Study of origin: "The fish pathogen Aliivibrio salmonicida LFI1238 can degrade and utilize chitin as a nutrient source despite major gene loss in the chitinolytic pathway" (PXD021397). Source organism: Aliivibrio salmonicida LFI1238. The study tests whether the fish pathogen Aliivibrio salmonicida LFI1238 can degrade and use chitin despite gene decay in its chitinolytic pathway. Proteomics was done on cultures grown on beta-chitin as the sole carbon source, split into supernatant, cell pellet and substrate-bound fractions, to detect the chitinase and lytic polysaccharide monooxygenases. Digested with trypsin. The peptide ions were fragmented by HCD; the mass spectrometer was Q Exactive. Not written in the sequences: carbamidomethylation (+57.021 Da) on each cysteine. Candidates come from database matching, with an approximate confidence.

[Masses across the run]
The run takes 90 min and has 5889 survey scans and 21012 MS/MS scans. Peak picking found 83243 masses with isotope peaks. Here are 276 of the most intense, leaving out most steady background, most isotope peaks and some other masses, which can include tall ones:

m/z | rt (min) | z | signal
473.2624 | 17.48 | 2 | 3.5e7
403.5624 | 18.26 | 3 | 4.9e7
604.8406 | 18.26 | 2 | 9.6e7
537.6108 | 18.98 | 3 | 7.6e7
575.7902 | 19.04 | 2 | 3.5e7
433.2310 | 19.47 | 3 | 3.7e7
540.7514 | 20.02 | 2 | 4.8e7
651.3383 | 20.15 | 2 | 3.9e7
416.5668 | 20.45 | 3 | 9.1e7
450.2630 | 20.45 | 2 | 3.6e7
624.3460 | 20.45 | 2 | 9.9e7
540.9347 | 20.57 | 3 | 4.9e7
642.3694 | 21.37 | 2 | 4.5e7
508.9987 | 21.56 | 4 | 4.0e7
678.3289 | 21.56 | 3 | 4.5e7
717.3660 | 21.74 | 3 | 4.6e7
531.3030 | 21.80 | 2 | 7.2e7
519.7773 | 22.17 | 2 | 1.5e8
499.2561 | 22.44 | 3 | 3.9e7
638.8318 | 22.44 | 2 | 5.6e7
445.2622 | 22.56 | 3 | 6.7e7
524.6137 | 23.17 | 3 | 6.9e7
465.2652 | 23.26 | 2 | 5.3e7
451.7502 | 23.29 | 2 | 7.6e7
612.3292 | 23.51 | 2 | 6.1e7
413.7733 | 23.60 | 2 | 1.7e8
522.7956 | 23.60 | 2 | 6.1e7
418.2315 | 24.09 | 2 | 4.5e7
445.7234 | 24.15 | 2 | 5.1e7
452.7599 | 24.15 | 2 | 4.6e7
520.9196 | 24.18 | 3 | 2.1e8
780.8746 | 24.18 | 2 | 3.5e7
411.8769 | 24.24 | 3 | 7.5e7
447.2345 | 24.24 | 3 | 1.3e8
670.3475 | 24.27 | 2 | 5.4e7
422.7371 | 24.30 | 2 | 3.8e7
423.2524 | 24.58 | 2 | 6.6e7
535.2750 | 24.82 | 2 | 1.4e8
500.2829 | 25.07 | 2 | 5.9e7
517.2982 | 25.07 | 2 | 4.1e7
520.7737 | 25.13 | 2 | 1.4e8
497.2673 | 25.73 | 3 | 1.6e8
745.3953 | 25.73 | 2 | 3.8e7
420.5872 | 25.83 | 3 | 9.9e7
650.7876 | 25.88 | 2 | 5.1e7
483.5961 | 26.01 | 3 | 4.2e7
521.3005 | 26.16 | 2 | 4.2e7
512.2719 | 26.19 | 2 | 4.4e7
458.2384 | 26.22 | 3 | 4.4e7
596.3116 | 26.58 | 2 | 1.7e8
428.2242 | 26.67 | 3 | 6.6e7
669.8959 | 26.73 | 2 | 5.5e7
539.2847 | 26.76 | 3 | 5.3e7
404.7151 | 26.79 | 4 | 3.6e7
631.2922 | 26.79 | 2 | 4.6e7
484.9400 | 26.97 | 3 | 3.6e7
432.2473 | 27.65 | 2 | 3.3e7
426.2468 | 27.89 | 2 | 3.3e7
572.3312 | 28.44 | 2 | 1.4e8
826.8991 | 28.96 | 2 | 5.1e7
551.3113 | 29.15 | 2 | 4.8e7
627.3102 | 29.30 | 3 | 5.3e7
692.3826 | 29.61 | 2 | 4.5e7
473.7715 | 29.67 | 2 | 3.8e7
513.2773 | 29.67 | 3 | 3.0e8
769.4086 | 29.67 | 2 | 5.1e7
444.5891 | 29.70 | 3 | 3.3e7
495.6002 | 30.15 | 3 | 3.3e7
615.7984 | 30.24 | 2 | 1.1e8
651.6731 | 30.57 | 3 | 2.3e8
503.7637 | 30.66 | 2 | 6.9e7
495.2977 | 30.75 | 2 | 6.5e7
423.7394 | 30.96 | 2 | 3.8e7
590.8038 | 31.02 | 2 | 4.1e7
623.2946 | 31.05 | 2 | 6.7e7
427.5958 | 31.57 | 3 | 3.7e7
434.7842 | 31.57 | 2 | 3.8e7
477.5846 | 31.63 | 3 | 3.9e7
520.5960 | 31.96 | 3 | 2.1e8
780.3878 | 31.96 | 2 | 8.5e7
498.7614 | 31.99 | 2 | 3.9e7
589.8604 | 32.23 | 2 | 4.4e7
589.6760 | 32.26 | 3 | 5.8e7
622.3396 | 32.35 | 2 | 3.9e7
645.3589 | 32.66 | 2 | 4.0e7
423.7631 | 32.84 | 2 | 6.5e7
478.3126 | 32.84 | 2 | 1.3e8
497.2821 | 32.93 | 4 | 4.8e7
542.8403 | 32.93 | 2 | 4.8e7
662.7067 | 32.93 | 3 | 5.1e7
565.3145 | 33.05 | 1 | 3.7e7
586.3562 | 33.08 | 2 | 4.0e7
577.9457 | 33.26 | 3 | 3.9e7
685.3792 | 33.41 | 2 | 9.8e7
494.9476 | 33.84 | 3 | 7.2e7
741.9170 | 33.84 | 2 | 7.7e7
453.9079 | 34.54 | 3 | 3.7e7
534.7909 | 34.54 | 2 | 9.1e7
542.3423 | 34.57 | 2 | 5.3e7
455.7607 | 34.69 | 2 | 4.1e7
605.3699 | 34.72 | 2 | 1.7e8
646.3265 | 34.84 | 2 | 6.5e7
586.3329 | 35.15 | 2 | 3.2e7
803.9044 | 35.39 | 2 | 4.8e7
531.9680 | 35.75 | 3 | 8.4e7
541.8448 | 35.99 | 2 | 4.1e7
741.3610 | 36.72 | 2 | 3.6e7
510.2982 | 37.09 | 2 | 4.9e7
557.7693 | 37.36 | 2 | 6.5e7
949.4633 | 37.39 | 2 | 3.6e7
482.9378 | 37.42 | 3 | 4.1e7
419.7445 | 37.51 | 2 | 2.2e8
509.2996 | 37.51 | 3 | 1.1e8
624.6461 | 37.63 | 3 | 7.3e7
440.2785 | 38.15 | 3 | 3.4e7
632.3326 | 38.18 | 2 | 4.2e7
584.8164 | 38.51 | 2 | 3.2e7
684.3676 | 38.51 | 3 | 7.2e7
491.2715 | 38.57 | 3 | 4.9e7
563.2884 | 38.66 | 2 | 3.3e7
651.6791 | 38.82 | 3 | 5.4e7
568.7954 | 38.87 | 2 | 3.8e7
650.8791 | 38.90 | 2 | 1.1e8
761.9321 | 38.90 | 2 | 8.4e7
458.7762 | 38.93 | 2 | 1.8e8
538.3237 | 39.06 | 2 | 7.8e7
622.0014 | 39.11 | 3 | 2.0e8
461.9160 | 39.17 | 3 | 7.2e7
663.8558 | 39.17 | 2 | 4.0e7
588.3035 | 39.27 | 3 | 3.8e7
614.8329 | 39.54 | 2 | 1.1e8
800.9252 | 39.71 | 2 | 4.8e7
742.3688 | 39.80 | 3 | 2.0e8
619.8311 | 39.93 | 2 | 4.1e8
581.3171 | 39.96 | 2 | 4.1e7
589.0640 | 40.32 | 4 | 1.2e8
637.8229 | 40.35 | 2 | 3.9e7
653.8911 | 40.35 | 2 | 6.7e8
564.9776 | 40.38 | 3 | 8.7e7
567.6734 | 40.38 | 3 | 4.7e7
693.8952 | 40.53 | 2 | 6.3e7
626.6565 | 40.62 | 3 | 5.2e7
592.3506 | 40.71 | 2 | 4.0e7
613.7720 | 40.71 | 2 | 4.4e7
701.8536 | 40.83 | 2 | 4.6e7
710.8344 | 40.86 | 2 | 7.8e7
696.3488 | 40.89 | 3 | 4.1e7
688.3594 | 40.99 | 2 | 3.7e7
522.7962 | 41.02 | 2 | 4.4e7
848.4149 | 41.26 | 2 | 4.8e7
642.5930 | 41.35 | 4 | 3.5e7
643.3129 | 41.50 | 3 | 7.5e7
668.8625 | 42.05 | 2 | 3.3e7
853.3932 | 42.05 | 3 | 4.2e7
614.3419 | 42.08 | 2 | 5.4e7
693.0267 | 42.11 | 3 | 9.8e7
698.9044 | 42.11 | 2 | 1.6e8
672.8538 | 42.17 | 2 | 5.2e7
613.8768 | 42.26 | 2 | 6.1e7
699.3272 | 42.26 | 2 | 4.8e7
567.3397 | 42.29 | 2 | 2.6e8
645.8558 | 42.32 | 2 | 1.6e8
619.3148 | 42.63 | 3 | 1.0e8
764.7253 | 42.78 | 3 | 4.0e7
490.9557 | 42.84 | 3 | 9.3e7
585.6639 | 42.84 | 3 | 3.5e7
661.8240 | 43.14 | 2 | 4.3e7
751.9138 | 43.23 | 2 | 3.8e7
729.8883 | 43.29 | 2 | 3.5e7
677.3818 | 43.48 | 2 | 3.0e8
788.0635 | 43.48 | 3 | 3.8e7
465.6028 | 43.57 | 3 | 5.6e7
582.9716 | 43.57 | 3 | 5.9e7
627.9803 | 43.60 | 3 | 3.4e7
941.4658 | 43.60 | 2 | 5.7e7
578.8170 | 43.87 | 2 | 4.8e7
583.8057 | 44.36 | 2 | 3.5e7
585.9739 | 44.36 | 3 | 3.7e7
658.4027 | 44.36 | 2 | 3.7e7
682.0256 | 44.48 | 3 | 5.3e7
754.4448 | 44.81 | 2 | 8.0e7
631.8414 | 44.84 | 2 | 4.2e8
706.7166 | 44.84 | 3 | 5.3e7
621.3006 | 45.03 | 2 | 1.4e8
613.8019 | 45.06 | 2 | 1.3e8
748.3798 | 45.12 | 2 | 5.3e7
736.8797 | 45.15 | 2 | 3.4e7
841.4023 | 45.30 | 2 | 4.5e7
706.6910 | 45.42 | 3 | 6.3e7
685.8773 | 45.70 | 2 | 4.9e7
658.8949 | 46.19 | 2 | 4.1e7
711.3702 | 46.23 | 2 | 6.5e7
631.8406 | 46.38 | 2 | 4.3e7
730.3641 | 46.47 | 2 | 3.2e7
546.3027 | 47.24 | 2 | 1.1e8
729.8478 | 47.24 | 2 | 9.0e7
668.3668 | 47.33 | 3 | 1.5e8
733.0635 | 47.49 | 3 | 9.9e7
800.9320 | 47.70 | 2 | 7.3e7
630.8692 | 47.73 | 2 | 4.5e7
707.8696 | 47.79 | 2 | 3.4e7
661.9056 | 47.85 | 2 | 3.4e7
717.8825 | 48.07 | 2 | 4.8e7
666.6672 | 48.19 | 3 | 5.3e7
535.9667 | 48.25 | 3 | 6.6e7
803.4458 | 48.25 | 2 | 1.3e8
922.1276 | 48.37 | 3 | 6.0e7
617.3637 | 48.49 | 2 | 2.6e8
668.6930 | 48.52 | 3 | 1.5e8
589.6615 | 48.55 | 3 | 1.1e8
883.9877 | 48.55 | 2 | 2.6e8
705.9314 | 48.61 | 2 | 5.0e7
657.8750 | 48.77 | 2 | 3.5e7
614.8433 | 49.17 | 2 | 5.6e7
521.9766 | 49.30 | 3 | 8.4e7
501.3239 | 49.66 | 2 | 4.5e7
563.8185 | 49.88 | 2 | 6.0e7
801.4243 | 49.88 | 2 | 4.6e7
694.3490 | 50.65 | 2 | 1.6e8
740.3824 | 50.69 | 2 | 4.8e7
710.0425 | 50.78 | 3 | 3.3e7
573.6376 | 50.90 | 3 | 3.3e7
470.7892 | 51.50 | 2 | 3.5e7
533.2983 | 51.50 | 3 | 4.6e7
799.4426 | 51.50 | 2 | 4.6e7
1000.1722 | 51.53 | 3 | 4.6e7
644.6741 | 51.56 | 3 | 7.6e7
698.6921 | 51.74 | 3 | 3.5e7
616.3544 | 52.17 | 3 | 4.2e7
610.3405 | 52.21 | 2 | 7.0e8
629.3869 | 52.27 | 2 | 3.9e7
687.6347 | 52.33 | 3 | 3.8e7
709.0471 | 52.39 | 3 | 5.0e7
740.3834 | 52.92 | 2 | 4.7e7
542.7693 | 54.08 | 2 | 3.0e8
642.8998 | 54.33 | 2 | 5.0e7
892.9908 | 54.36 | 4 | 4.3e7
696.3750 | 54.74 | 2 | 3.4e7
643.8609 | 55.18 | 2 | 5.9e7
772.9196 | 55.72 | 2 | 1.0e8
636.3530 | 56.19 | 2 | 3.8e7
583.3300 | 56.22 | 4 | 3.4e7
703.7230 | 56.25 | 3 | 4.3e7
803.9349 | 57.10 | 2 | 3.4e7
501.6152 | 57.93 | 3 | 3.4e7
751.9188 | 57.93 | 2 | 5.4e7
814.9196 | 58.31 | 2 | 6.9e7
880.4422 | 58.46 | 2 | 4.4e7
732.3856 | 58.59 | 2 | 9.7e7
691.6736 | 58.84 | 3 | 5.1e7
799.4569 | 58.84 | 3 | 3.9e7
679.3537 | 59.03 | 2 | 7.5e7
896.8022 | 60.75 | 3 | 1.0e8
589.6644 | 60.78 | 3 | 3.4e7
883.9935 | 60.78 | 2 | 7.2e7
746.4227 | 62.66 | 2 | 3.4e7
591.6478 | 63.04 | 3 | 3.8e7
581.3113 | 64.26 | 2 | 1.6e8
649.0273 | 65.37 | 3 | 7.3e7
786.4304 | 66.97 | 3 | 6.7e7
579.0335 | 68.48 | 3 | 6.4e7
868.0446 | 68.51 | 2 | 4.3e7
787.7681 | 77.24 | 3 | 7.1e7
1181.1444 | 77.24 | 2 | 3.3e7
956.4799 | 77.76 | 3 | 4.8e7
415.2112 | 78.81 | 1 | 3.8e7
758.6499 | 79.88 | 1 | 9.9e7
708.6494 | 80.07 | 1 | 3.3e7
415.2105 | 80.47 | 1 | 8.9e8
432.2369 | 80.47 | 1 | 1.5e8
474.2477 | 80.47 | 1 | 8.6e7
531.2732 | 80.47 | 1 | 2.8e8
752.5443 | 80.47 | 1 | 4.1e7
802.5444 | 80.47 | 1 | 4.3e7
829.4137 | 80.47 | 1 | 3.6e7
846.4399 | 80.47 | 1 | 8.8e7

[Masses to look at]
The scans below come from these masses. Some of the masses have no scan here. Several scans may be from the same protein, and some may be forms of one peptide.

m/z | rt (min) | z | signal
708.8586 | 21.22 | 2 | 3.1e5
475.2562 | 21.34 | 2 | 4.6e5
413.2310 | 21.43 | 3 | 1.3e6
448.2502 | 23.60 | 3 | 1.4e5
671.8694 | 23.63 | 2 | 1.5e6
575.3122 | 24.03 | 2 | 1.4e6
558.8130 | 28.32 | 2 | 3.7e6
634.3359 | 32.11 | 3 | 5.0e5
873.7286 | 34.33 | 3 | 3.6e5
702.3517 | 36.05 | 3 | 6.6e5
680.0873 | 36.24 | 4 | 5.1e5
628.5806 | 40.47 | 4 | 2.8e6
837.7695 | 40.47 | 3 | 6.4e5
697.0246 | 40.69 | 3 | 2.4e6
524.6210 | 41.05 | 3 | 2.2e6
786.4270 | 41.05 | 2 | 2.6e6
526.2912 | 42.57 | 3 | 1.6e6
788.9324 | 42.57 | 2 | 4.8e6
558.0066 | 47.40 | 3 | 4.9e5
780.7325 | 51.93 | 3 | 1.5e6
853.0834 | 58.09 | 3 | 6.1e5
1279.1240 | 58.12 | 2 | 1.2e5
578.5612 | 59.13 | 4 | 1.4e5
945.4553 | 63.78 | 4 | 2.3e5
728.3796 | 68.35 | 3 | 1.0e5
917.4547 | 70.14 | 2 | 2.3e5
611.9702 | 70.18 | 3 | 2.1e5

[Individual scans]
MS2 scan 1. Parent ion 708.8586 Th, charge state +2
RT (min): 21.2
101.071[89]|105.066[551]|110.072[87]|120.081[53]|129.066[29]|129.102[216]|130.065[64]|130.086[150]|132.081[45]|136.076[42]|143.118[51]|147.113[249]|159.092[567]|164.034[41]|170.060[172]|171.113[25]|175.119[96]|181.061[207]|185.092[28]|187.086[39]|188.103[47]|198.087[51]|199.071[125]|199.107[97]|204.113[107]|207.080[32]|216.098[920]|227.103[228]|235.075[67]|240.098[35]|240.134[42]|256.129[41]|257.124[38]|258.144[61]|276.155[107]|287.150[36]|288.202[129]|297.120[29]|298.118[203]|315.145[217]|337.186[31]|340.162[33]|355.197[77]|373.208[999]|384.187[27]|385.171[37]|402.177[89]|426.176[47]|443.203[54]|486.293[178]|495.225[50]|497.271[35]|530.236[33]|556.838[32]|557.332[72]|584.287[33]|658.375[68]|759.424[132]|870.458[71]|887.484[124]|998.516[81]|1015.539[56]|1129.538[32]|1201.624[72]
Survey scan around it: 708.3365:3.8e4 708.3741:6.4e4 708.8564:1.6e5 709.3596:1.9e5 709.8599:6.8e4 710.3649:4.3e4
Identified fragments:
101.071  immonium Q
129.102  y1-18
130.086  y1-17
147.113  y1
159.092  immonium W
188.103  a2
198.087  b2-18
199.071  b2-17
199.107  PE-28 internal
216.098  b2
227.103  PE internal
257.124  QQ internal
258.144  y2-18
276.155  y2
287.150  QW-28 internal
315.145  QW internal
355.197  y3-18
373.208  y3
402.177  b3
443.203  QWQ internal
486.293  y4
530.236  b4
557.332  y5
658.375  y6
759.424  y7
870.458  y8-17
887.484  y8
998.516  y9-17
1015.539  y9
1201.624  y10
Assignment: SQWQQTTALPEK
Reliability: confident
Close rivals: none close

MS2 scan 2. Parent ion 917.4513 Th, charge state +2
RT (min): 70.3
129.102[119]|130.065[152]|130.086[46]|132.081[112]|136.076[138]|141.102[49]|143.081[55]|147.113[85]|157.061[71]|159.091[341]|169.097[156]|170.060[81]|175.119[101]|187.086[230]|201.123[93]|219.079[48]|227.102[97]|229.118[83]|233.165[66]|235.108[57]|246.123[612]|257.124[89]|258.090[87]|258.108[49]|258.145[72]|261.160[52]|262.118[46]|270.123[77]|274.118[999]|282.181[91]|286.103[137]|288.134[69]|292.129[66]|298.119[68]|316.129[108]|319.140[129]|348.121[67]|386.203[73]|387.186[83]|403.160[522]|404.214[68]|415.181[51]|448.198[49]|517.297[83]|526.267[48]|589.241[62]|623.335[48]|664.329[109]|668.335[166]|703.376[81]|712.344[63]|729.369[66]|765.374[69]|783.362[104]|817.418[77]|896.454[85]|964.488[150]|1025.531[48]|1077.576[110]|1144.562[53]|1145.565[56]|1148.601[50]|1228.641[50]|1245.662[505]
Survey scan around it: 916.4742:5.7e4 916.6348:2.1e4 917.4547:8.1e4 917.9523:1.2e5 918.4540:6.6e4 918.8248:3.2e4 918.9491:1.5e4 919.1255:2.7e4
Identified fragments:
129.102  y1-18
130.086  y1-17
141.102  PA-28 internal
147.113  y1
159.091  immonium W
169.097  PA internal
233.165  IF-28 internal
246.123  a2
258.108  QE internal
258.145  y2-18
261.160  IF internal
262.118  FN internal
274.118  b2
282.181  PAI internal
288.134  WE-28 internal
298.119  WE-18 internal
316.129  WE internal
386.203  y3-18
387.186  y3-17
403.160  b3
404.214  y3
448.198  FNW internal
517.297  y4
589.241  b4
623.335  y10^2+
703.376  y5
729.369  PAIFNW internal
817.418  y6
964.488  y7
1077.576  y8
1148.601  y9
1228.641  y10-17
1245.662  y10
Assignment: SWEWPAIFNWLQEK
Reliability: confident
Close rivals: none close

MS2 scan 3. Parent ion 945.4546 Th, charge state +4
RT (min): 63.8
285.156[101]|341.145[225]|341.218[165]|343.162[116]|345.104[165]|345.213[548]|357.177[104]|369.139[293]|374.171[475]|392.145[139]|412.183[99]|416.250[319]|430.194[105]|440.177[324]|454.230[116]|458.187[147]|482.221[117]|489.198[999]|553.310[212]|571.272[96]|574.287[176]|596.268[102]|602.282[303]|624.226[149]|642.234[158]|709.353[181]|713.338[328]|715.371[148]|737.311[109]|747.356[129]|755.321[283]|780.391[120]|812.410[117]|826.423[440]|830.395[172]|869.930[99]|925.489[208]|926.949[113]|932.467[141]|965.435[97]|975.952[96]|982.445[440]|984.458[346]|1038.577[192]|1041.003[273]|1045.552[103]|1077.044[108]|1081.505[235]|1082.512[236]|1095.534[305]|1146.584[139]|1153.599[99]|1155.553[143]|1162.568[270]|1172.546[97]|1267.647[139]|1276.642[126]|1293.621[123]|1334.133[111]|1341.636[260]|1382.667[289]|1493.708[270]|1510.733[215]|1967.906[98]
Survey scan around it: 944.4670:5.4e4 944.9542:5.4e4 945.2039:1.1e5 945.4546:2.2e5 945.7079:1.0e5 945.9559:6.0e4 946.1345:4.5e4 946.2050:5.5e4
Identified fragments: no ion series assigned
Assignment: unidentified

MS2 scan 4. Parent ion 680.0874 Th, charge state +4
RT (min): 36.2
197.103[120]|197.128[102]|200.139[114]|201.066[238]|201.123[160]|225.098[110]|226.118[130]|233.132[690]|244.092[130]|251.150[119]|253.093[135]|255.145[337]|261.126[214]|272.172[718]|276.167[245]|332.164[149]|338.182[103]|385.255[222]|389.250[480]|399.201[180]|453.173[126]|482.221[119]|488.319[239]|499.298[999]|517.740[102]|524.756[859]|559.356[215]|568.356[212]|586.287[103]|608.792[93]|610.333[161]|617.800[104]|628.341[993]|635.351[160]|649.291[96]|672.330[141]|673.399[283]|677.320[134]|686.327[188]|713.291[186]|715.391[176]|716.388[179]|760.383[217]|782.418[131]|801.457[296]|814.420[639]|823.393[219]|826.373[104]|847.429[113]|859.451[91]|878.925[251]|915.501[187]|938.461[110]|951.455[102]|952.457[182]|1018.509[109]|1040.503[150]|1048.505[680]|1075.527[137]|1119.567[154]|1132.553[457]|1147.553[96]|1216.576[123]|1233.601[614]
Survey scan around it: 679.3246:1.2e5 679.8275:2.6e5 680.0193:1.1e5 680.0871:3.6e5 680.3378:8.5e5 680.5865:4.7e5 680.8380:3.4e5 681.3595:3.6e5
Identified fragments:
197.103  SH-28 internal
197.128  b2-64
201.123  IS internal
225.098  SH internal
233.132  a2
244.092  EN internal
251.150  IH internal
253.093  HD internal
255.145  y2-17
261.126  b2
272.172  y2
332.164  b3
338.182  ISH internal
385.255  y3
399.201  y6-17^2+
453.173  AEHD internal
482.221  b8^2+
499.298  y4
517.740  b9^2+
586.287  b17^3+
608.792  b11-18^2+
610.333  y5-18
617.800  b11^2+
628.341  y5
649.291  b6-64
677.320  b12-18^2+
686.327  b12^2+
713.291  b6
814.420  y6
826.373  b7
878.925  b17^2+
952.457  b18^2+
1018.509  y8
1075.527  y9
1119.567  a10
1132.553  y10
1147.553  b10
1216.576  b11-18
1233.601  y11
Assignment: M(+15.99)IAEHDIHAISHITGGGFWENIPR
Reliability: confident
Close rivals: none close

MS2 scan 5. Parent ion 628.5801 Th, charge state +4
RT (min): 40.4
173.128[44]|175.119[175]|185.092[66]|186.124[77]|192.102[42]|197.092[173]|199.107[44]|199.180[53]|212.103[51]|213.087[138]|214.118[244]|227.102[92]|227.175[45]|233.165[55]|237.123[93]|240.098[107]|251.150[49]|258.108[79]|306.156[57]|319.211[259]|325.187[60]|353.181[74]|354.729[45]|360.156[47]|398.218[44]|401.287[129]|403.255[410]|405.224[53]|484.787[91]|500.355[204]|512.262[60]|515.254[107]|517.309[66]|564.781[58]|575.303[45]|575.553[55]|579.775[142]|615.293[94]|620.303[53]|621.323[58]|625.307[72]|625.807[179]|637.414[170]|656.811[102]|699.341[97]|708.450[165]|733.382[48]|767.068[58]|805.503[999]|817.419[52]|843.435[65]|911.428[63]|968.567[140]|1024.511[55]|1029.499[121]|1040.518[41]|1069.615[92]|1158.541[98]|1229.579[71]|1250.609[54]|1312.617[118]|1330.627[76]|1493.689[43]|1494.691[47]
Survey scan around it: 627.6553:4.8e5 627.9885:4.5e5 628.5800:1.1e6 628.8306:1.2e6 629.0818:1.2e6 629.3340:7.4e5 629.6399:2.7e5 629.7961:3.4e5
Identified fragments:
175.119  y1
185.092  PD-28 internal
186.124  a2
197.092  b2-17
199.180  IL-28 internal
212.103  NP internal
213.087  PD internal
214.118  b2
227.175  IL internal
306.156  PAH internal
319.211  y5^2+
354.729  y6^2+
360.156  PDF internal
401.287  y3
403.255  y7^2+
405.224  PAHV internal
484.787  y8^2+
500.355  y4
575.303  y20^4+
575.553  y20^4+ isotope
637.414  y5
708.450  y6
805.503  y7
968.567  y8
1069.615  y9
Assignment: VNPDFIRVDADEATYPAHVILR
Reliability: fairly confident
Close rivals: none close

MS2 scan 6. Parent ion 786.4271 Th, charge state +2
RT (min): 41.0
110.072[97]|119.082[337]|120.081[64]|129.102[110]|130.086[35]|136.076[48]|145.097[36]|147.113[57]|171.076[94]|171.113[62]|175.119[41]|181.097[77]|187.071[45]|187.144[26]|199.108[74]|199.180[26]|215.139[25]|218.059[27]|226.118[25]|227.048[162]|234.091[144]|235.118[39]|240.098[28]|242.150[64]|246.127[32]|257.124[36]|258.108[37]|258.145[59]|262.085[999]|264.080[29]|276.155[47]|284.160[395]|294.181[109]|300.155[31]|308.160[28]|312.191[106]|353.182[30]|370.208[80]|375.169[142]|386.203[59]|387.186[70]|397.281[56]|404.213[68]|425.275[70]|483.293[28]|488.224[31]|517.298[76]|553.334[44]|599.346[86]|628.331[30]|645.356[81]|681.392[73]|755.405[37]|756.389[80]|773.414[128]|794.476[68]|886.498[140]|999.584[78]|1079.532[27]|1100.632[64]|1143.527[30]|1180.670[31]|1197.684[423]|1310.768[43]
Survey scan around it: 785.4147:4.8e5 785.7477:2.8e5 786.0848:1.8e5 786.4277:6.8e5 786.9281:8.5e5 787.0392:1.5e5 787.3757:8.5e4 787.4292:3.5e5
Identified fragments:
129.102  y1-18
130.086  y1-17
147.113  y1
171.113  PT-28 internal
181.097  PT-18 internal
187.144  TL-28 internal
199.108  PT internal
215.139  TL internal
234.091  a2
240.098  QE-18 internal
242.150  IQ internal
257.124  QQ internal
258.108  QE internal
258.145  y2-18
262.085  b2
276.155  y2
294.181  LPT-18 internal
312.191  LPT internal
370.208  IQQ internal
375.169  b3
386.203  y3-18
387.186  y3-17
404.213  y3
425.275  LPTL internal
483.293  LIQQ internal
517.298  y4
553.334  PTLIQ internal
599.346  y10^2+
628.331  y5-17
645.356  y5
681.392  PTLIQQ internal
755.405  y6-18
756.389  y6-17
773.414  y6
886.498  y7
999.584  y8
1100.632  y9
1197.684  y10
1310.768  y11
Assignment: TCLPTLIQQIQEK
Reliability: confident
Close rivals: none close

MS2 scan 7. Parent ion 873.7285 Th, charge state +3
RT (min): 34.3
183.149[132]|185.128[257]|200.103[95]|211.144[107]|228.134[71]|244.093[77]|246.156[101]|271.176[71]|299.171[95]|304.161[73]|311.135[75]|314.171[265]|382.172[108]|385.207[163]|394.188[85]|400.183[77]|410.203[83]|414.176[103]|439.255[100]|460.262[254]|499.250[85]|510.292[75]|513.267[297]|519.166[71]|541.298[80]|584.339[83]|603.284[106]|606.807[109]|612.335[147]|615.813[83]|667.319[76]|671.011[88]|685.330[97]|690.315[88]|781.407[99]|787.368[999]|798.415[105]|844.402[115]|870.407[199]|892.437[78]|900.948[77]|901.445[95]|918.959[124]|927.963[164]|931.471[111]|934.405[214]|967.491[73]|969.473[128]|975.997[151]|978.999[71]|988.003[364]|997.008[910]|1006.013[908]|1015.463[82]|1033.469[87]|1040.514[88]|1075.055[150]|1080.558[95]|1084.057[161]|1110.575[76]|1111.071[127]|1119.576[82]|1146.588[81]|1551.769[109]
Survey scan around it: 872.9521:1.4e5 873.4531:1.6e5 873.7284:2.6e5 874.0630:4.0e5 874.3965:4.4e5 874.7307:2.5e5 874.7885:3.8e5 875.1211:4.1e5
Identified fragments:
246.156  y2
394.188  y8^2+
414.176  b3
519.166  CGWD internal
603.284  y6
667.319  b6-18
685.330  b6
690.315  y7
787.368  y8
798.415  b7
870.407  y9-64
934.405  y9
969.473  y10-64
1015.463  b9
1033.469  y10
1040.514  y11-64
Assignment: FEHLSAICGWDQAAVM(+15.99)PSGGNEAR
Reliability: fairly confident
Close rivals: none close

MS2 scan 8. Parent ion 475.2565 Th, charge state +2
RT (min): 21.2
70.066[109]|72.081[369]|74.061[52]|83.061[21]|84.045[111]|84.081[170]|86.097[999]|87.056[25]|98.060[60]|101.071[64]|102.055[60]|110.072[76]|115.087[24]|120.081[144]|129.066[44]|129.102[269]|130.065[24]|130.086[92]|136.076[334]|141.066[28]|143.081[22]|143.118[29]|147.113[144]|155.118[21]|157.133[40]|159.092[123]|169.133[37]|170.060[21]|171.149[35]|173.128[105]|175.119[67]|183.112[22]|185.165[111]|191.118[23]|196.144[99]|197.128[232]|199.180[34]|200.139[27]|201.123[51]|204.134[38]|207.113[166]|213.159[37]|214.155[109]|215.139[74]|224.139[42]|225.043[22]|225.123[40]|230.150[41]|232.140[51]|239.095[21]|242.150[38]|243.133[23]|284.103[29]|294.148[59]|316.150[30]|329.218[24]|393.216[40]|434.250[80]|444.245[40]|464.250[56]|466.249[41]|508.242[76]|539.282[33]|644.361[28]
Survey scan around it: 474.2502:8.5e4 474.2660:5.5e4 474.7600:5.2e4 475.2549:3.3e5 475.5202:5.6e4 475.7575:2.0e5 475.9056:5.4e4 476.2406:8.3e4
Identified fragments:
72.081  immonium V
84.045  immonium Q-17
84.081  immonium K-17
86.097  immonium L/I
101.071  a1
129.102  y1-18
130.086  y1-17
147.113  y1
214.155  a2
224.139  b2-18
225.123  b2-17
230.150  y2-64
242.150  b2
294.148  y2
316.150  SLD internal
329.218  y3-64
393.216  y3
444.245  y4-64
466.249  p-18^2+
508.242  y4
539.282  b5-18
644.361  y6-64
Assignment: QLSLDVM(+15.99)K
Reliability: confident
Close rivals: none close

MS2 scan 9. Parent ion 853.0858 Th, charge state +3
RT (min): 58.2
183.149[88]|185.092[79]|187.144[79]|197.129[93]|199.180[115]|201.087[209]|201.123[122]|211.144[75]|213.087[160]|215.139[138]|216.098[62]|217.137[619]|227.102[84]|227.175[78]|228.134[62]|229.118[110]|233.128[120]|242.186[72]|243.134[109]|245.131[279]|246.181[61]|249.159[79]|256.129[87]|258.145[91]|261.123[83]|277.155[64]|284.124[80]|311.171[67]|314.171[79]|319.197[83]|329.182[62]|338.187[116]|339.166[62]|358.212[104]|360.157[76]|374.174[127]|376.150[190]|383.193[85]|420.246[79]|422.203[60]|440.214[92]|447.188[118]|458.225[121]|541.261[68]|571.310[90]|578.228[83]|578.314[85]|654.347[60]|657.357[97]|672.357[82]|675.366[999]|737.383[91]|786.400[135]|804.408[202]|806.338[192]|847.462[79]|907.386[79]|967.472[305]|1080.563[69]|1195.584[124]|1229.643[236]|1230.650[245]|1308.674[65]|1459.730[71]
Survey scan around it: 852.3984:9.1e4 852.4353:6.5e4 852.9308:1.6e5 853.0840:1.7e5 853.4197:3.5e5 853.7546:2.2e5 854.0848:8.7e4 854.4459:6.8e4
Identified fragments:
187.144  LT-28 internal
197.129  LT-18 internal
201.087  b2
201.123  y2-17
215.139  LT internal
217.137  ML-28 internal
227.102  EP internal
229.118  LD internal
233.128  PY-28 internal
243.134  EI internal
245.131  ML internal
249.159  LY-28 internal
256.129  PGT internal
258.145  ISG internal
261.123  PY internal
277.155  LY internal
284.124  EPG internal
314.171  b3
319.197  y3
329.182  y7-18^2+
338.187  y7^2+
360.157  MLD internal
376.150  PYD internal
383.193  b4-18
420.246  y4
440.214  b5-18
447.188  PYDA internal
458.225  b5
571.310  b6
578.228  PYDAM internal
578.314  y6
654.347  b7-18
657.357  y7-18
672.357  b7
675.366  y7
786.400  y8-18
804.408  y8
967.472  y9
1080.563  y10
1195.584  y11
1308.674  y12
Assignment: AEISGLTPYDAMLDLYEPGTTTAK
Reliability: confident
Close rivals: none close

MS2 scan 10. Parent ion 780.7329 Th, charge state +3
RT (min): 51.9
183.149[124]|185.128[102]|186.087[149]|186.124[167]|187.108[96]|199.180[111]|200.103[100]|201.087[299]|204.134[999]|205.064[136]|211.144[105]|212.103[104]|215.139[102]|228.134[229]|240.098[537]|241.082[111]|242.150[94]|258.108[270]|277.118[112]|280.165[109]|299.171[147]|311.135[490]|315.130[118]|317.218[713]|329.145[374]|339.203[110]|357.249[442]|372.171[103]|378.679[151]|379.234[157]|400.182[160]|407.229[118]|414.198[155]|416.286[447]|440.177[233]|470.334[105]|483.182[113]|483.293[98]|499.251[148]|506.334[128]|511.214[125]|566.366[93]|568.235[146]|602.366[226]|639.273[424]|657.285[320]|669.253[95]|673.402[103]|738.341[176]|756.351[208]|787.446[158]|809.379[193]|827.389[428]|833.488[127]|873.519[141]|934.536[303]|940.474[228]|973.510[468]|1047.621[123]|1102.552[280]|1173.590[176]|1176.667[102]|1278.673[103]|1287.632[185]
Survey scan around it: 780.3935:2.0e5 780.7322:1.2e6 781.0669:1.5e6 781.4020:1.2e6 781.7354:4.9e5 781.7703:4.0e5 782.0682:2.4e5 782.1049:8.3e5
Identified fragments:
185.128  AL internal
186.087  NA internal
186.124  y2-18
187.108  y2-17
200.103  QA internal
201.087  AE internal
204.134  y2
228.134  LN internal
240.098  b2-18
241.082  b2-17
242.150  AVA internal
258.108  b2
299.171  QAV internal
311.135  b3-18
315.130  NAE internal
317.218  y3
329.145  b3
400.182  AEQA internal
416.286  y4
440.177  b4-18
568.235  b5-18
602.366  y5
639.273  b6-18
657.285  b6
673.402  y6
738.341  b7-18
756.351  b7
787.446  y7
809.379  b8-18
827.389  b8
940.474  b9
973.510  y9
1102.552  y10
1173.590  y11
1287.632  y12
Assignment: EQAEQAVALLNAEGENAWVIGK
Reliability: confident
Close rivals: none close

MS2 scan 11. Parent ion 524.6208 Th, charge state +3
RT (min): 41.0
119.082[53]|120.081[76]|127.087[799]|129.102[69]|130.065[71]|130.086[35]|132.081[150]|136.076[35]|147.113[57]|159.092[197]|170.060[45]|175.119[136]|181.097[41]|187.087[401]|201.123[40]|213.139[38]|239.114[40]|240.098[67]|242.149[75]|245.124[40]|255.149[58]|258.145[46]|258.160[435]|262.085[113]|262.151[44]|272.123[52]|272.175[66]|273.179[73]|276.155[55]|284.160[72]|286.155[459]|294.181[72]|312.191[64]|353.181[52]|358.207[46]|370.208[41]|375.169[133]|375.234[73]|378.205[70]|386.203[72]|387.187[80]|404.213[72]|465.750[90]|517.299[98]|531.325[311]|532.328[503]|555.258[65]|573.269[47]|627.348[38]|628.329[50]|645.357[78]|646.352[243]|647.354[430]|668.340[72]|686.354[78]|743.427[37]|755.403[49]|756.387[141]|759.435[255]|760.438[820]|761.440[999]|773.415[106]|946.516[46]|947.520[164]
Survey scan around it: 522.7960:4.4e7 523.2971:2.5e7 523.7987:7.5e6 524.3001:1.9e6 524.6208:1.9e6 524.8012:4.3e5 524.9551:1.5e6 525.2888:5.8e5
Same neutral mass as scan 6, in a different charge state and at about the same time. Recurring here: scan 6's b2, b3, y1, y2, y3, y4, y5 and y6.
Identified fragments:
129.102  y1-18
130.086  y1-17
147.113  y1
258.145  y2-18
262.085  b2
276.155  y2
375.169  b3
378.205  y6-18^2+
386.203  y3-18
387.187  y3-17
404.213  y3
517.299  y4
555.258  b5-18
573.269  b5
627.348  y5-18
628.329  y5-17
645.357  y5
668.340  b6-18
686.354  b6
755.403  y6-18
756.387  y6-17
773.415  y6
Assignment: TCLPTLIQQIQEK
Reliability: confident
Close rivals: none close

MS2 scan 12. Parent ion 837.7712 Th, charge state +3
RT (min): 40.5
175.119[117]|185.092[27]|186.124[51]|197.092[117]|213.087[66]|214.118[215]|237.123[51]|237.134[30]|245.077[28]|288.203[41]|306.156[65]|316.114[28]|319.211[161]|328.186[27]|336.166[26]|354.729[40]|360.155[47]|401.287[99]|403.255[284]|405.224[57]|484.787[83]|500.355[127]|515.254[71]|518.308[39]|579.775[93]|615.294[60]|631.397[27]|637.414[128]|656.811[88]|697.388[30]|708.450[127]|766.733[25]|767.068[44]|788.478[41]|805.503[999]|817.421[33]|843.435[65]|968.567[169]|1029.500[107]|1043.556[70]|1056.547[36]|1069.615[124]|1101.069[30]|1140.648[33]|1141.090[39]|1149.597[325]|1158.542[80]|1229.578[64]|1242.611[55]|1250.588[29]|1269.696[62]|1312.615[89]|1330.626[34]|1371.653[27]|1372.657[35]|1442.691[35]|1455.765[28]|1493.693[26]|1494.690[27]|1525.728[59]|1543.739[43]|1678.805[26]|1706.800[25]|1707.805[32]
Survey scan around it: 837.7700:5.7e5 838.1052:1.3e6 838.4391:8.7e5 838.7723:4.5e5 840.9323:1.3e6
Same neutral mass as scan 5, in a different charge state and at about the same time. The peaks in common include that scan's y5^2+, y6, y6^2+, y7, y7^2+, y8, y8^2+ and y9.
Identified fragments:
175.119  y1
185.092  PD-28 internal
186.124  a2
197.092  b2-17
213.087  PD internal
214.118  b2
237.134  HV internal
245.077  DE internal
288.203  y2
306.156  PAH internal
316.114  ADE internal
319.211  y5^2+
354.729  y6^2+
360.155  PDF internal
401.287  y3
403.255  y7^2+
405.224  PAHV internal
484.787  y8^2+
500.355  y4
518.308  PAHVI internal
631.397  PAHVIL internal
637.414  y5
708.450  y6
766.733  y20^3+
767.068  y20^3+ isotope
788.478  y7-17
805.503  y7
968.567  y8
1043.556  y18^2+
1056.547  b9
1069.615  y9
1101.069  y19^2+
1140.648  y10
1141.090  y20-17^2+
1149.597  y20^2+
1242.611  b11
1269.696  y11
1371.653  b12
1372.657  b12 isotope
1442.691  b13
1455.765  y13
1525.728  b14-18
1543.739  b14
1678.805  a15
1706.800  b15
1707.805  b15 isotope
Assignment: VNPDFIRVDADEATYPAHVILR
Reliability: confident
Close rivals: none close

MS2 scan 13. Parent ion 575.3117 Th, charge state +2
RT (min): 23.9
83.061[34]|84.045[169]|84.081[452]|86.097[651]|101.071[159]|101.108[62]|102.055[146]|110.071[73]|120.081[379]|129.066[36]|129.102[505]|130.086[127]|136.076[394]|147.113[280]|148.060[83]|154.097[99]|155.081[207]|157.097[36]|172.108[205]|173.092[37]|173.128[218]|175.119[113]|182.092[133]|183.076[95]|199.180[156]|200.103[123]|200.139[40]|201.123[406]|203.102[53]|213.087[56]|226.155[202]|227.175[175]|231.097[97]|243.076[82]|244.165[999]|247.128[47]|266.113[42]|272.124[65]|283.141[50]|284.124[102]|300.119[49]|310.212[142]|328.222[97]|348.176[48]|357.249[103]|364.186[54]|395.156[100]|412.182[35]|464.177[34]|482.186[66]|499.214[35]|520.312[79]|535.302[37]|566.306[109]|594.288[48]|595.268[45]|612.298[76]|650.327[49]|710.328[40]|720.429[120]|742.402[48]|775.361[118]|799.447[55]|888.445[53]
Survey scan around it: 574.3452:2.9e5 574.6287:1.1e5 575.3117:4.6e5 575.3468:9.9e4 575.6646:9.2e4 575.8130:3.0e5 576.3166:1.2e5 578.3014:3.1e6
Identified fragments:
84.045  immonium E-18
84.081  immonium K-17
86.097  immonium L/I
101.071  a1
101.108  immonium K
102.055  immonium E
129.102  y1-18
130.086  y1-17
136.076  immonium Y
147.113  y1
155.081  AT-18 internal
172.108  a2
173.092  AT internal
173.128  SI-28 internal
182.092  b2-18
183.076  b2-17
200.103  b2
201.123  SI internal
203.102  TE-28 internal
213.087  TE-18 internal
226.155  y2-18
231.097  TE internal
244.165  y2
283.141  b3-18
284.124  b3-17
357.249  y3
364.186  SIY internal
412.182  b4-18
499.214  b5-18
520.312  y4
566.306  p-18^2+
612.298  b6-18
720.429  y6
775.361  b7-18
888.445  b8-18
Assignment: QATESIYLPK
Reliability: confident
Close rivals: none close

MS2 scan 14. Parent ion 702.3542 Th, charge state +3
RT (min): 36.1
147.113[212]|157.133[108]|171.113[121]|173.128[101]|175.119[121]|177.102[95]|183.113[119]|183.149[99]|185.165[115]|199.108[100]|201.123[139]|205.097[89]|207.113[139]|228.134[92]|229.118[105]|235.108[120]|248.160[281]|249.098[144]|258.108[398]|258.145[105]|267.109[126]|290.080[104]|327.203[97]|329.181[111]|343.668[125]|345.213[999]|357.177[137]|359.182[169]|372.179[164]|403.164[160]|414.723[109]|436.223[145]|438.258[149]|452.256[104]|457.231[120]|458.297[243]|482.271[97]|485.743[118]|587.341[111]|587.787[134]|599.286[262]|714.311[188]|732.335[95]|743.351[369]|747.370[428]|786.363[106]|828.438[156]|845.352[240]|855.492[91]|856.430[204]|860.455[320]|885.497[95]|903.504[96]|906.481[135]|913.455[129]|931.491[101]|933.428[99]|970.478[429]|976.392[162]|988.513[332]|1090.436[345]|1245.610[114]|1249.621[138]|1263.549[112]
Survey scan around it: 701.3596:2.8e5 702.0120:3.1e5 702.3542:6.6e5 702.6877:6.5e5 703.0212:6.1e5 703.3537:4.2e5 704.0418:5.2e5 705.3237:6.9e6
Identified fragments:
147.113  y1
171.113  GI internal
177.102  GF-28 internal
199.108  PT internal
201.123  EV-28 internal
205.097  GF internal
228.134  GGI internal
229.118  EV internal
248.160  y2
290.080  CE internal
327.203  y3-18
343.668  b6^2+
345.213  y3
372.179  b7^2+
403.164  LCE internal
457.231  b9^2+
458.297  y4
482.271  b4
485.743  b10^2+
587.341  y5
587.787  b12^2+
743.351  b7
747.370  y6
828.438  a8
856.430  b8
860.455  y7
906.481  b10-64
913.455  b9
931.491  y8
970.478  b10
988.513  y9
1245.610  b13
1249.621  y12
Assignment: RPEVM(+15.99)GGIGGFGALCELPTK
Reliability: confident
Close rivals: none close

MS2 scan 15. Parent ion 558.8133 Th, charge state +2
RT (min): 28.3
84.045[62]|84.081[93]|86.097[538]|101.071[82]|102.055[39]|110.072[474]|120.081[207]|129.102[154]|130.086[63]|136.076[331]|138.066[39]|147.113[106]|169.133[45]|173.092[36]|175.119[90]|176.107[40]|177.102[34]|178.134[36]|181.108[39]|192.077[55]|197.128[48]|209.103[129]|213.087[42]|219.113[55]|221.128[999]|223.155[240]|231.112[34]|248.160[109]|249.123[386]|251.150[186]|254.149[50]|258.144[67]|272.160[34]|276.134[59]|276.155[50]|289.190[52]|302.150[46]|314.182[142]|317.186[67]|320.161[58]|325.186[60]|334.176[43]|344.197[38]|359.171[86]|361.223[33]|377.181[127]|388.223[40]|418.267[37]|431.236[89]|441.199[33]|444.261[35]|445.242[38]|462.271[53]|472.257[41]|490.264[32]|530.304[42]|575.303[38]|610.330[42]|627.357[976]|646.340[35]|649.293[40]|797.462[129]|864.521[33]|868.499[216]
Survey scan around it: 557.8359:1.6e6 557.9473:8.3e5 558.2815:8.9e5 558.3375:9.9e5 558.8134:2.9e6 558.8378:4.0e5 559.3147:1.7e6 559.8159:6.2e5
Identified fragments:
84.045  immonium Q-17
86.097  immonium L/I
101.071  immonium Q
120.081  immonium F
169.133  PV-28 internal
175.119  y1
197.128  PV internal
219.113  FA internal
221.128  a2
231.112  b2-18
249.123  b2
254.149  PVG internal
276.134  FAG internal
302.150  b3-18
314.182  y6^2+
320.161  b3
359.171  b4-18
377.181  b4
431.236  y4
462.271  a5
472.257  b5-18
490.264  b5
530.304  y5
610.330  y6-17
627.357  y6
797.462  y8
868.499  y9
Assignment: TFAGLPVGQAR
Reliability: confident
Close rivals: none close

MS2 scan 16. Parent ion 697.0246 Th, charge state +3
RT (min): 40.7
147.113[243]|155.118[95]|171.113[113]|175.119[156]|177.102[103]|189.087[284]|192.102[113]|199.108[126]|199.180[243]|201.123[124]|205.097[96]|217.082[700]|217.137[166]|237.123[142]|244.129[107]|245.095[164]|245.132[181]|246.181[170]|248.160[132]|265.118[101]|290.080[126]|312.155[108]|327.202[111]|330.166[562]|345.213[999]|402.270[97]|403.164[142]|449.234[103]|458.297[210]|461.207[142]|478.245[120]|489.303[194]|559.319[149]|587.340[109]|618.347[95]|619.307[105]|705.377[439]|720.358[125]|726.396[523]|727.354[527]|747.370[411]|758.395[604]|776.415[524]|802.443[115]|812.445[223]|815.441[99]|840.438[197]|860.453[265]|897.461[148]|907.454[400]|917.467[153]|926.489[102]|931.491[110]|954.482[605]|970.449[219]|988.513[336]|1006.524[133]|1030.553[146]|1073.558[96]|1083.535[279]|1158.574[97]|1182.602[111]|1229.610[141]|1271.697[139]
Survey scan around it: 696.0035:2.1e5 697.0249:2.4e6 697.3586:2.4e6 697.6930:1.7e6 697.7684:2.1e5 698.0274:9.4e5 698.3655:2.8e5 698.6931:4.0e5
Against scan 14, this peptide measures about 15.99 Da lighter. The peaks in common include that scan's y2, y3, y4, y5, y6, y7, y8 and y9. Moved by the same mass, divided by the ion's charge: scan 14's b7 to 727.354, b8 to 840.438, b9 to 897.461, b9^2+ to 449.234, b10 to 954.482.
Identified fragments:
147.113  y1
248.160  y2
327.202  y3-18
345.213  y3
403.164  LCE internal
449.234  b9^2+
458.297  y4
587.340  y5
727.354  b7
747.370  y6
812.445  a8
840.438  b8
860.453  y7
897.461  b9
926.489  a10
931.491  y8
954.482  b10
988.513  y9
1083.535  b11-18
1158.574  b12
1229.610  b13
Assignment: RPEVMGGIGGFGALCELPTK
Reliability: confident
Close rivals: none close

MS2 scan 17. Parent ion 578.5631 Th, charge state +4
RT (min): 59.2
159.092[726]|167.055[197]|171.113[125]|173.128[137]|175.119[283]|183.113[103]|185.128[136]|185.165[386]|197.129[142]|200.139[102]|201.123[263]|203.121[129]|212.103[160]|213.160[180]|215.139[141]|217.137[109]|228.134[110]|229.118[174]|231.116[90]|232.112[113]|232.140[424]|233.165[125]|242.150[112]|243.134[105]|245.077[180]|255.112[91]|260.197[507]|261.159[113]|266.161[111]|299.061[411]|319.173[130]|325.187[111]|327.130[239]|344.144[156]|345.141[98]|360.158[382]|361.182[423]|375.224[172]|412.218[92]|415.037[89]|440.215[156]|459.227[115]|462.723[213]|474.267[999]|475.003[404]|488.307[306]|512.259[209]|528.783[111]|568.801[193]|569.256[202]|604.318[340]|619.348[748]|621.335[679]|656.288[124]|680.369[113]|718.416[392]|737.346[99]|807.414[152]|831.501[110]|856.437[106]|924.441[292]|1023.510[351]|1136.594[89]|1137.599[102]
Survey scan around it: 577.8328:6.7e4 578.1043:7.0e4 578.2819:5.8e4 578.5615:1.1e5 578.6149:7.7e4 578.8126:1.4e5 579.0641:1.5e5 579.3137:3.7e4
Identified fragments:
260.197  y2
266.161  b2
344.144  VDE internal
345.141  AASD internal
360.158  MLD internal
375.224  y3
459.227  DLVM internal
462.723  b8^2+
488.307  y4
512.259  b9^2+
568.801  b10^2+
604.318  b11^2+
619.348  y5
680.369  b6
718.416  y6
831.501  y7
924.441  b8
1023.510  b9
1136.594  b10
1137.599  b10 isotope
Assignment: KHTDVVDEVLAASDLVMLDIK
Reliability: confident
Close rivals: none close
Probably mixed in: DPNLESVGNWFLEGR, 3+, precursor 578.28. Ions: y1 175.119, y2 232.140, b3 327.130, y3 361.182, b4 440.215, y4 474.267, b5 569.256, y5 621.335, b6 656.288, y6 807.414

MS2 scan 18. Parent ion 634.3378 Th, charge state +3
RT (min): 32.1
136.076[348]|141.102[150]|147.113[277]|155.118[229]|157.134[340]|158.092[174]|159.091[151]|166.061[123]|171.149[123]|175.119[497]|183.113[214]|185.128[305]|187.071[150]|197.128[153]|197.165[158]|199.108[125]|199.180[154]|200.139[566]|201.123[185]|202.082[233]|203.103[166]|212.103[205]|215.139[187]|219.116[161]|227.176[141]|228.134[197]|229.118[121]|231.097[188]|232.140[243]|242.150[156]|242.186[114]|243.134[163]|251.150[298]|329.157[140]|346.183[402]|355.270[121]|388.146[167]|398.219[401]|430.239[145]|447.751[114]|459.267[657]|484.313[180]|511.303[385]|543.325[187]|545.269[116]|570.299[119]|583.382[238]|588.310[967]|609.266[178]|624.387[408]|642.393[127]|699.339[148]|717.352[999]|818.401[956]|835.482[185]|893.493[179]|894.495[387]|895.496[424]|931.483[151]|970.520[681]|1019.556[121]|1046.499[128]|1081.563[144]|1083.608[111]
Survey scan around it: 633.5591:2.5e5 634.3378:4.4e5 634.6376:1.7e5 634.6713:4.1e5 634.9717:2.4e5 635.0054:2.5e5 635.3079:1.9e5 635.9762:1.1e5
Identified fragments:
158.092  y1-17
175.119  y1
187.071  AD internal
197.128  LT-18 internal
199.180  IL-28 internal
200.139  LN-28 internal
201.123  EV-28 internal
202.082  SN internal
203.103  TE-28 internal
215.139  LT internal
227.176  IL internal
228.134  LN internal
229.118  EV internal
231.097  TE internal
232.140  y2
242.186  b2
243.134  LE internal
329.157  y3-17
346.183  y3
355.270  b3
388.146  SNAD internal
459.267  y4
484.313  b4
570.299  y5-18
583.382  b5
588.310  y5
699.339  y6-18
717.352  y6
818.401  y7
931.483  y8
970.520  b9
1083.608  b10
Assignment: KILEVSNADLTEELNGR
Reliability: confident
Close rivals: none close

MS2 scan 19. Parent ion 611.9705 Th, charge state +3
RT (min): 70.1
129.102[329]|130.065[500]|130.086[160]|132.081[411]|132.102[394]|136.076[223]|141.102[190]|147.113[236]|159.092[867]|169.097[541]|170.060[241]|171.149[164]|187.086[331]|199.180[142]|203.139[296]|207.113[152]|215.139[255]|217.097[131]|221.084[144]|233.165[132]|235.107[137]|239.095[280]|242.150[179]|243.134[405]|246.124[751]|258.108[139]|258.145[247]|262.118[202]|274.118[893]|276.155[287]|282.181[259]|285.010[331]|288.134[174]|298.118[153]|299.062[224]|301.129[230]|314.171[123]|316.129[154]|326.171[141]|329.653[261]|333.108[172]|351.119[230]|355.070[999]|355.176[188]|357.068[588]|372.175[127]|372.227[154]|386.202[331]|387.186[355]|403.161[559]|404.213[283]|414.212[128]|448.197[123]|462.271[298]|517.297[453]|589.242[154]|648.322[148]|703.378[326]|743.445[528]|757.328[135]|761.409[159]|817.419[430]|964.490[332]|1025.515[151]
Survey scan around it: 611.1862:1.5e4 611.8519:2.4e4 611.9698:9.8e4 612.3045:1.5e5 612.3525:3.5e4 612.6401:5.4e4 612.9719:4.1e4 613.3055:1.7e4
Same neutral mass as scan 2, at another charge and at about the same time. Shared peaks include that scan's b3, b4, y1, y3, y4, y5, y6 and y7.
Identified fragments:
129.102  y1-18
130.086  y1-17
147.113  y1
159.092  immonium W
246.124  a2
258.145  y2-18
274.118  b2
276.155  y2
282.181  PAI internal
355.176  WPA internal
386.202  y3-18
387.186  y3-17
403.161  b3
404.213  y3
414.212  NWL internal
448.197  FNW internal
517.297  y4
589.242  b4
703.378  y5
757.328  b6
817.419  y6
964.490  y7
Assignment: SWEWPAIFNWLQEK
Reliability: confident
Close rivals: none close

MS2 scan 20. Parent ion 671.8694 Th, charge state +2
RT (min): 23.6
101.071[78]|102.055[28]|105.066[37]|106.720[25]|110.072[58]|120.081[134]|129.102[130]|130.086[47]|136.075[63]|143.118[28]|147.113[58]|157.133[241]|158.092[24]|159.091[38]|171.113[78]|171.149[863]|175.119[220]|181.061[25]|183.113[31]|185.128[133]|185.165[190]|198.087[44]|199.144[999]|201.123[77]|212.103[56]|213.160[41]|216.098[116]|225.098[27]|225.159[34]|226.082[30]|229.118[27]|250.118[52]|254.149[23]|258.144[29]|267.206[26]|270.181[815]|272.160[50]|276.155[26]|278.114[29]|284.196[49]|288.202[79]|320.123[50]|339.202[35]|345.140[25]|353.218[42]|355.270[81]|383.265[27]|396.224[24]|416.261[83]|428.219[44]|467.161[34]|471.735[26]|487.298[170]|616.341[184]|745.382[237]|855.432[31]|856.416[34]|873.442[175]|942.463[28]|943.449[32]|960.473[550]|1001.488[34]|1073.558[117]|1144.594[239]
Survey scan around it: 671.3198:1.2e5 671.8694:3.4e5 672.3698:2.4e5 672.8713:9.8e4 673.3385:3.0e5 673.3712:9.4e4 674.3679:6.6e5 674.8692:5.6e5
Identified fragments:
101.071  immonium Q
102.055  immonium E
143.118  VA-28 internal
157.133  AL-28 internal
158.092  y1-17
171.113  VA internal
171.149  a2
175.119  y1
183.113  LS-18 internal
185.128  AL internal
198.087  SQ-18 internal
199.144  b2
201.123  LS internal
216.098  SQ internal
254.149  ALS-18 internal
270.181  b3
272.160  ALS internal
284.196  VAL internal
288.202  y2
345.140  SQE internal
355.270  a4
383.265  b4
416.261  y3
428.219  y7-18^2+
471.735  y8-18^2+
487.298  y4
616.341  y5
745.382  y6
855.432  y7-18
856.416  y7-17
873.442  y7
942.463  y8-18
943.449  y8-17
960.473  y8
1073.558  y9
1144.594  y10
Assignment: VVALSQEEAQIR
Reliability: confident
Close rivals: none close

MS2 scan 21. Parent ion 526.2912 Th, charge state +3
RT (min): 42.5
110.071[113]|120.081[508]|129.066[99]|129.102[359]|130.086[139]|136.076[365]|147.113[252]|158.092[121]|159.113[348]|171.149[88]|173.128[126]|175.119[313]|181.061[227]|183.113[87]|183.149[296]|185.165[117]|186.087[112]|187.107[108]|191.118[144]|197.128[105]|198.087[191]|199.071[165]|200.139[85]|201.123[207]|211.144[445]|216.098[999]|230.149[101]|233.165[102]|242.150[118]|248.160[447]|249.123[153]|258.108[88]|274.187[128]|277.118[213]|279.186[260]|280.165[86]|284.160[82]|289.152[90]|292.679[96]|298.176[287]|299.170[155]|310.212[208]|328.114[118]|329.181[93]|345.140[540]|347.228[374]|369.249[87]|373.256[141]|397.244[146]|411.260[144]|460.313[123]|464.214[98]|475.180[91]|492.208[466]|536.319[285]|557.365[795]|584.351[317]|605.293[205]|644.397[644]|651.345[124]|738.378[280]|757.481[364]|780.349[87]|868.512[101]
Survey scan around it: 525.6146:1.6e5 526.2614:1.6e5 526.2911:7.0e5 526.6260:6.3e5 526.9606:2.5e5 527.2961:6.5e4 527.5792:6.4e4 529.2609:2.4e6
Identified fragments:
120.081  immonium F
129.102  y1-18
130.086  y1-17
147.113  y1
173.128  IS-28 internal
183.113  IS-18 internal
183.149  PL-28 internal
198.087  b2-18
199.071  b2-17
201.123  IS internal
211.144  PL internal
216.098  b2
230.149  y2-18
242.150  QL internal
248.160  y2
249.123  EF-28 internal
258.108  QE internal
277.118  EF internal
279.186  y5^2+
280.165  LSP-18 internal
298.176  LSP internal
310.212  PLV internal
328.114  b3-17
329.181  ISQ internal
345.140  b3
347.228  y3
397.244  SPLV internal
411.260  LSPL internal
460.313  y4
464.214  a4
475.180  b4-17
492.208  b4
557.365  y5
605.293  b5
644.397  y6
757.481  y7
868.512  y8-17
Assignment: SQEFISQLSPLVTK
Reliability: confident
Close rivals: none close

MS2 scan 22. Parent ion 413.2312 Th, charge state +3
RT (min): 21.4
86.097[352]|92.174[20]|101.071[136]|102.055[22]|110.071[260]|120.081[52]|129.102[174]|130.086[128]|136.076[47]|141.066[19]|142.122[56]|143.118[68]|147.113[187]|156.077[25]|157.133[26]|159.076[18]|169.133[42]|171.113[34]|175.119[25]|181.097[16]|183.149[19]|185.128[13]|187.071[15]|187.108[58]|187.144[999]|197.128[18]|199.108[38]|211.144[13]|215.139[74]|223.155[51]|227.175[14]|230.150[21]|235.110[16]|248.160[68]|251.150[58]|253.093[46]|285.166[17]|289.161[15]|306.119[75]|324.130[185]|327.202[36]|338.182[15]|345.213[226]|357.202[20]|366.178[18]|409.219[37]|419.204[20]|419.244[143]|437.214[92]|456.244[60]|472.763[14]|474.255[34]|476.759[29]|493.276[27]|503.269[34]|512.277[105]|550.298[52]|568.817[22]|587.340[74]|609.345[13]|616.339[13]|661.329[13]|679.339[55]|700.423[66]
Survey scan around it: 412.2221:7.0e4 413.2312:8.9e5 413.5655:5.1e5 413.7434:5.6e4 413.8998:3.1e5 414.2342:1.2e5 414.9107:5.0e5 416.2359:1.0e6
Identified fragments:
86.097  immonium L/I
102.055  immonium E
110.071  immonium H
129.102  y1-18
130.086  y1-17
147.113  y1
157.133  IA-28 internal
159.076  AD-28 internal
171.113  PT-28 internal
181.097  PT-18 internal
185.128  IA internal
187.071  AD internal
187.144  a2
197.128  b2-18
199.108  PT internal
215.139  b2
223.155  HL-28 internal
227.175  LI internal
230.150  y2-18
248.160  y2
251.150  HL internal
253.093  DH internal
285.166  y5-18^2+
324.130  ADH internal
327.202  y3-18
345.213  y3
366.178  DHL internal
419.244  y7^2+
437.214  IADH internal
456.244  y4-18
474.255  y4
476.759  y8^2+
493.276  HLIE internal
503.269  y9-18^2+
512.277  y9^2+
568.817  y10^2+
587.340  y5
700.423  y6
Assignment: TIADHLIEPTK
Reliability: confident
Close rivals: none close

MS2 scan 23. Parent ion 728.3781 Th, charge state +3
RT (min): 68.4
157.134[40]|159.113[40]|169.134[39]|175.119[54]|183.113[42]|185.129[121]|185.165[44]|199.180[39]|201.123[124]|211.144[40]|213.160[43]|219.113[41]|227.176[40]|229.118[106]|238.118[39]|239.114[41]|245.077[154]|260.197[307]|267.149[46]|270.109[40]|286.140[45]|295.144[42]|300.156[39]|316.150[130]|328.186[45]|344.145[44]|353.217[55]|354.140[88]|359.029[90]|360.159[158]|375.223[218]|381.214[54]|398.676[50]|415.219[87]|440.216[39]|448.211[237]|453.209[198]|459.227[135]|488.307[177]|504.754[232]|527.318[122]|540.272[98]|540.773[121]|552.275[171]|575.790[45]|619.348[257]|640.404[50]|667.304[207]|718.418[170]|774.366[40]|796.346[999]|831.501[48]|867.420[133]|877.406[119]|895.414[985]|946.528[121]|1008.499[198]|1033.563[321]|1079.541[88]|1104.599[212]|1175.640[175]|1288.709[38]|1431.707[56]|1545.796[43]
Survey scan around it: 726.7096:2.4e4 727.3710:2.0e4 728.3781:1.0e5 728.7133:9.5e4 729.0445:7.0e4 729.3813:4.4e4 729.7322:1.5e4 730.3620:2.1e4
Against scan 17, this peptide measures about 128.11 Da lighter. Recurring here: scan 17's y2, y3, y4, y5, y6 and y7. Shifted by that mass, divided by the ion's charge: that scan's b8 to 796.346 (b7 here), b8^2+ to 398.676 (b7^2+ here), b9 to 895.414 (b8 here), b9^2+ to 448.211 (b8^2+ here), b10 to 1008.499 (b9 here).
Identified fragments:
157.134  LA-28 internal
185.129  LA internal
185.165  VL-28 internal
201.123  EV-28 internal
213.160  VL internal
229.118  EV internal
239.114  b2
245.077  DE internal
260.197  y2
316.150  TDV internal
328.186  DLV internal
344.145  VDE internal
354.140  b3
360.159  MLD internal
375.223  y3
398.676  b7^2+
415.219  TDVV internal
448.211  b8^2+
453.209  b4
459.227  DLVM internal
488.307  y4
504.754  b9^2+
540.272  b10^2+
540.773  b10^2+ isotope
552.275  b5
575.790  b11^2+
619.348  y5
667.304  b6
718.418  y6
796.346  b7
831.501  y7
867.420  a8
877.406  b8-18
895.414  b8
946.528  y8
1008.499  b9
1033.563  y9
1079.541  b10
1104.599  y10
1175.640  y11
1288.709  y12
Assignment: HTDVVDEVLAASDLVMLDIK
Reliability: confident
Close rivals: none close

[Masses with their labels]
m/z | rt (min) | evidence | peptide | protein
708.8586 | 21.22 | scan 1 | SQWQQTTALPEK | Metal-dependent carboxypeptidase (B6ENJ5)
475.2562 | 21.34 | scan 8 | QLSLDVM(+15.99)K | Metal-dependent carboxypeptidase (B6ENJ5)
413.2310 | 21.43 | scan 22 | TIADHLIEPTK | purM
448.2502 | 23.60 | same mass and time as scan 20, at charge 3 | VVALSQEEAQIR | Metal-dependent carboxypeptidase (B6ENJ5)
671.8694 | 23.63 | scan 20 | VVALSQEEAQIR | Metal-dependent carboxypeptidase (B6ENJ5)
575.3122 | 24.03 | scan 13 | QATESIYLPK | Metal-dependent carboxypeptidase (B6ENJ5)
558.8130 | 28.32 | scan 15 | TFAGLPVGQAR | Metal-dependent carboxypeptidase (B6ENJ5)
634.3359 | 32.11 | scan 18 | KILEVSNADLTEELNGR | purM
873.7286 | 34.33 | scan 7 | FEHLSAICGWDQAAVM(+15.99)PSGGNEAR | Metal-dependent carboxypeptidase (B6ENJ5)
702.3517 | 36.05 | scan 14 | RPEVM(+15.99)GGIGGFGALCELPTK | purM
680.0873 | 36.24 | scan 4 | M(+15.99)IAEHDIHAISHITGGGFWENIPR | purM
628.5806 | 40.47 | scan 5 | VNPDFIRVDADEATYPAHVILR | Metal-dependent carboxypeptidase (B6ENJ5)
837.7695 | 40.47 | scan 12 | VNPDFIRVDADEATYPAHVILR | Metal-dependent carboxypeptidase (B6ENJ5)
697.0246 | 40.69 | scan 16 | RPEVMGGIGGFGALCELPTK | purM
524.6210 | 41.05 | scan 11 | TCLPTLIQQIQEK | Metal-dependent carboxypeptidase (B6ENJ5)
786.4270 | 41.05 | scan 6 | TCLPTLIQQIQEK | Metal-dependent carboxypeptidase (B6ENJ5)
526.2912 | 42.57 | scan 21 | SQEFISQLSPLVTK | Metal-dependent carboxypeptidase (B6ENJ5)
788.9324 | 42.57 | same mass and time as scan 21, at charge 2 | SQEFISQLSPLVTK | Metal-dependent carboxypeptidase (B6ENJ5)
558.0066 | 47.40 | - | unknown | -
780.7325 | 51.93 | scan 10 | EQAEQAVALLNAEGENAWVIGK | purM
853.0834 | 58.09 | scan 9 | AEISGLTPYDAMLDLYEPGTTTAK | Metal-dependent carboxypeptidase (B6ENJ5)
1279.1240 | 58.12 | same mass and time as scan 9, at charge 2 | AEISGLTPYDAMLDLYEPGTTTAK | Metal-dependent carboxypeptidase (B6ENJ5)
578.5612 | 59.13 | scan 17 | KHTDVVDEVLAASDLVMLDIK | pflA
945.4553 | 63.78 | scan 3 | unknown | -
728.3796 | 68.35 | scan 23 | HTDVVDEVLAASDLVMLDIK | pflA
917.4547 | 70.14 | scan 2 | SWEWPAIFNWLQEK | purM
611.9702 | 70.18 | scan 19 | SWEWPAIFNWLQEK | purM

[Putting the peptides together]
- Scans 1, 5, 6, 7, 8, 9, 11, 12, 13, 15, 20 and 21: 10 peptides of Metal-dependent carboxypeptidase (VSAL_I1800, B6ENJ5). These scans cover residues 17-40, 85-96, 131-166, 176-198, 208-215, 275-285, 304-317 and 339-360 of its 494 residues.
- Scans 2, 4, 10, 14, 16, 18, 19 and 22: 6 peptides of Phosphoribosylformylglycinamidine cyclo-ligase (purM, B6EJU3). These scans cover residues 36-55, 200-227, 236-259, 273-286 and 311-332 of its 346 residues.
- Scans 17 and 23: 2 peptides of Pyruvate formate-lyase-activating enzyme (pflA, B6EH56). These scans cover residues 111-131 of its 245 residues.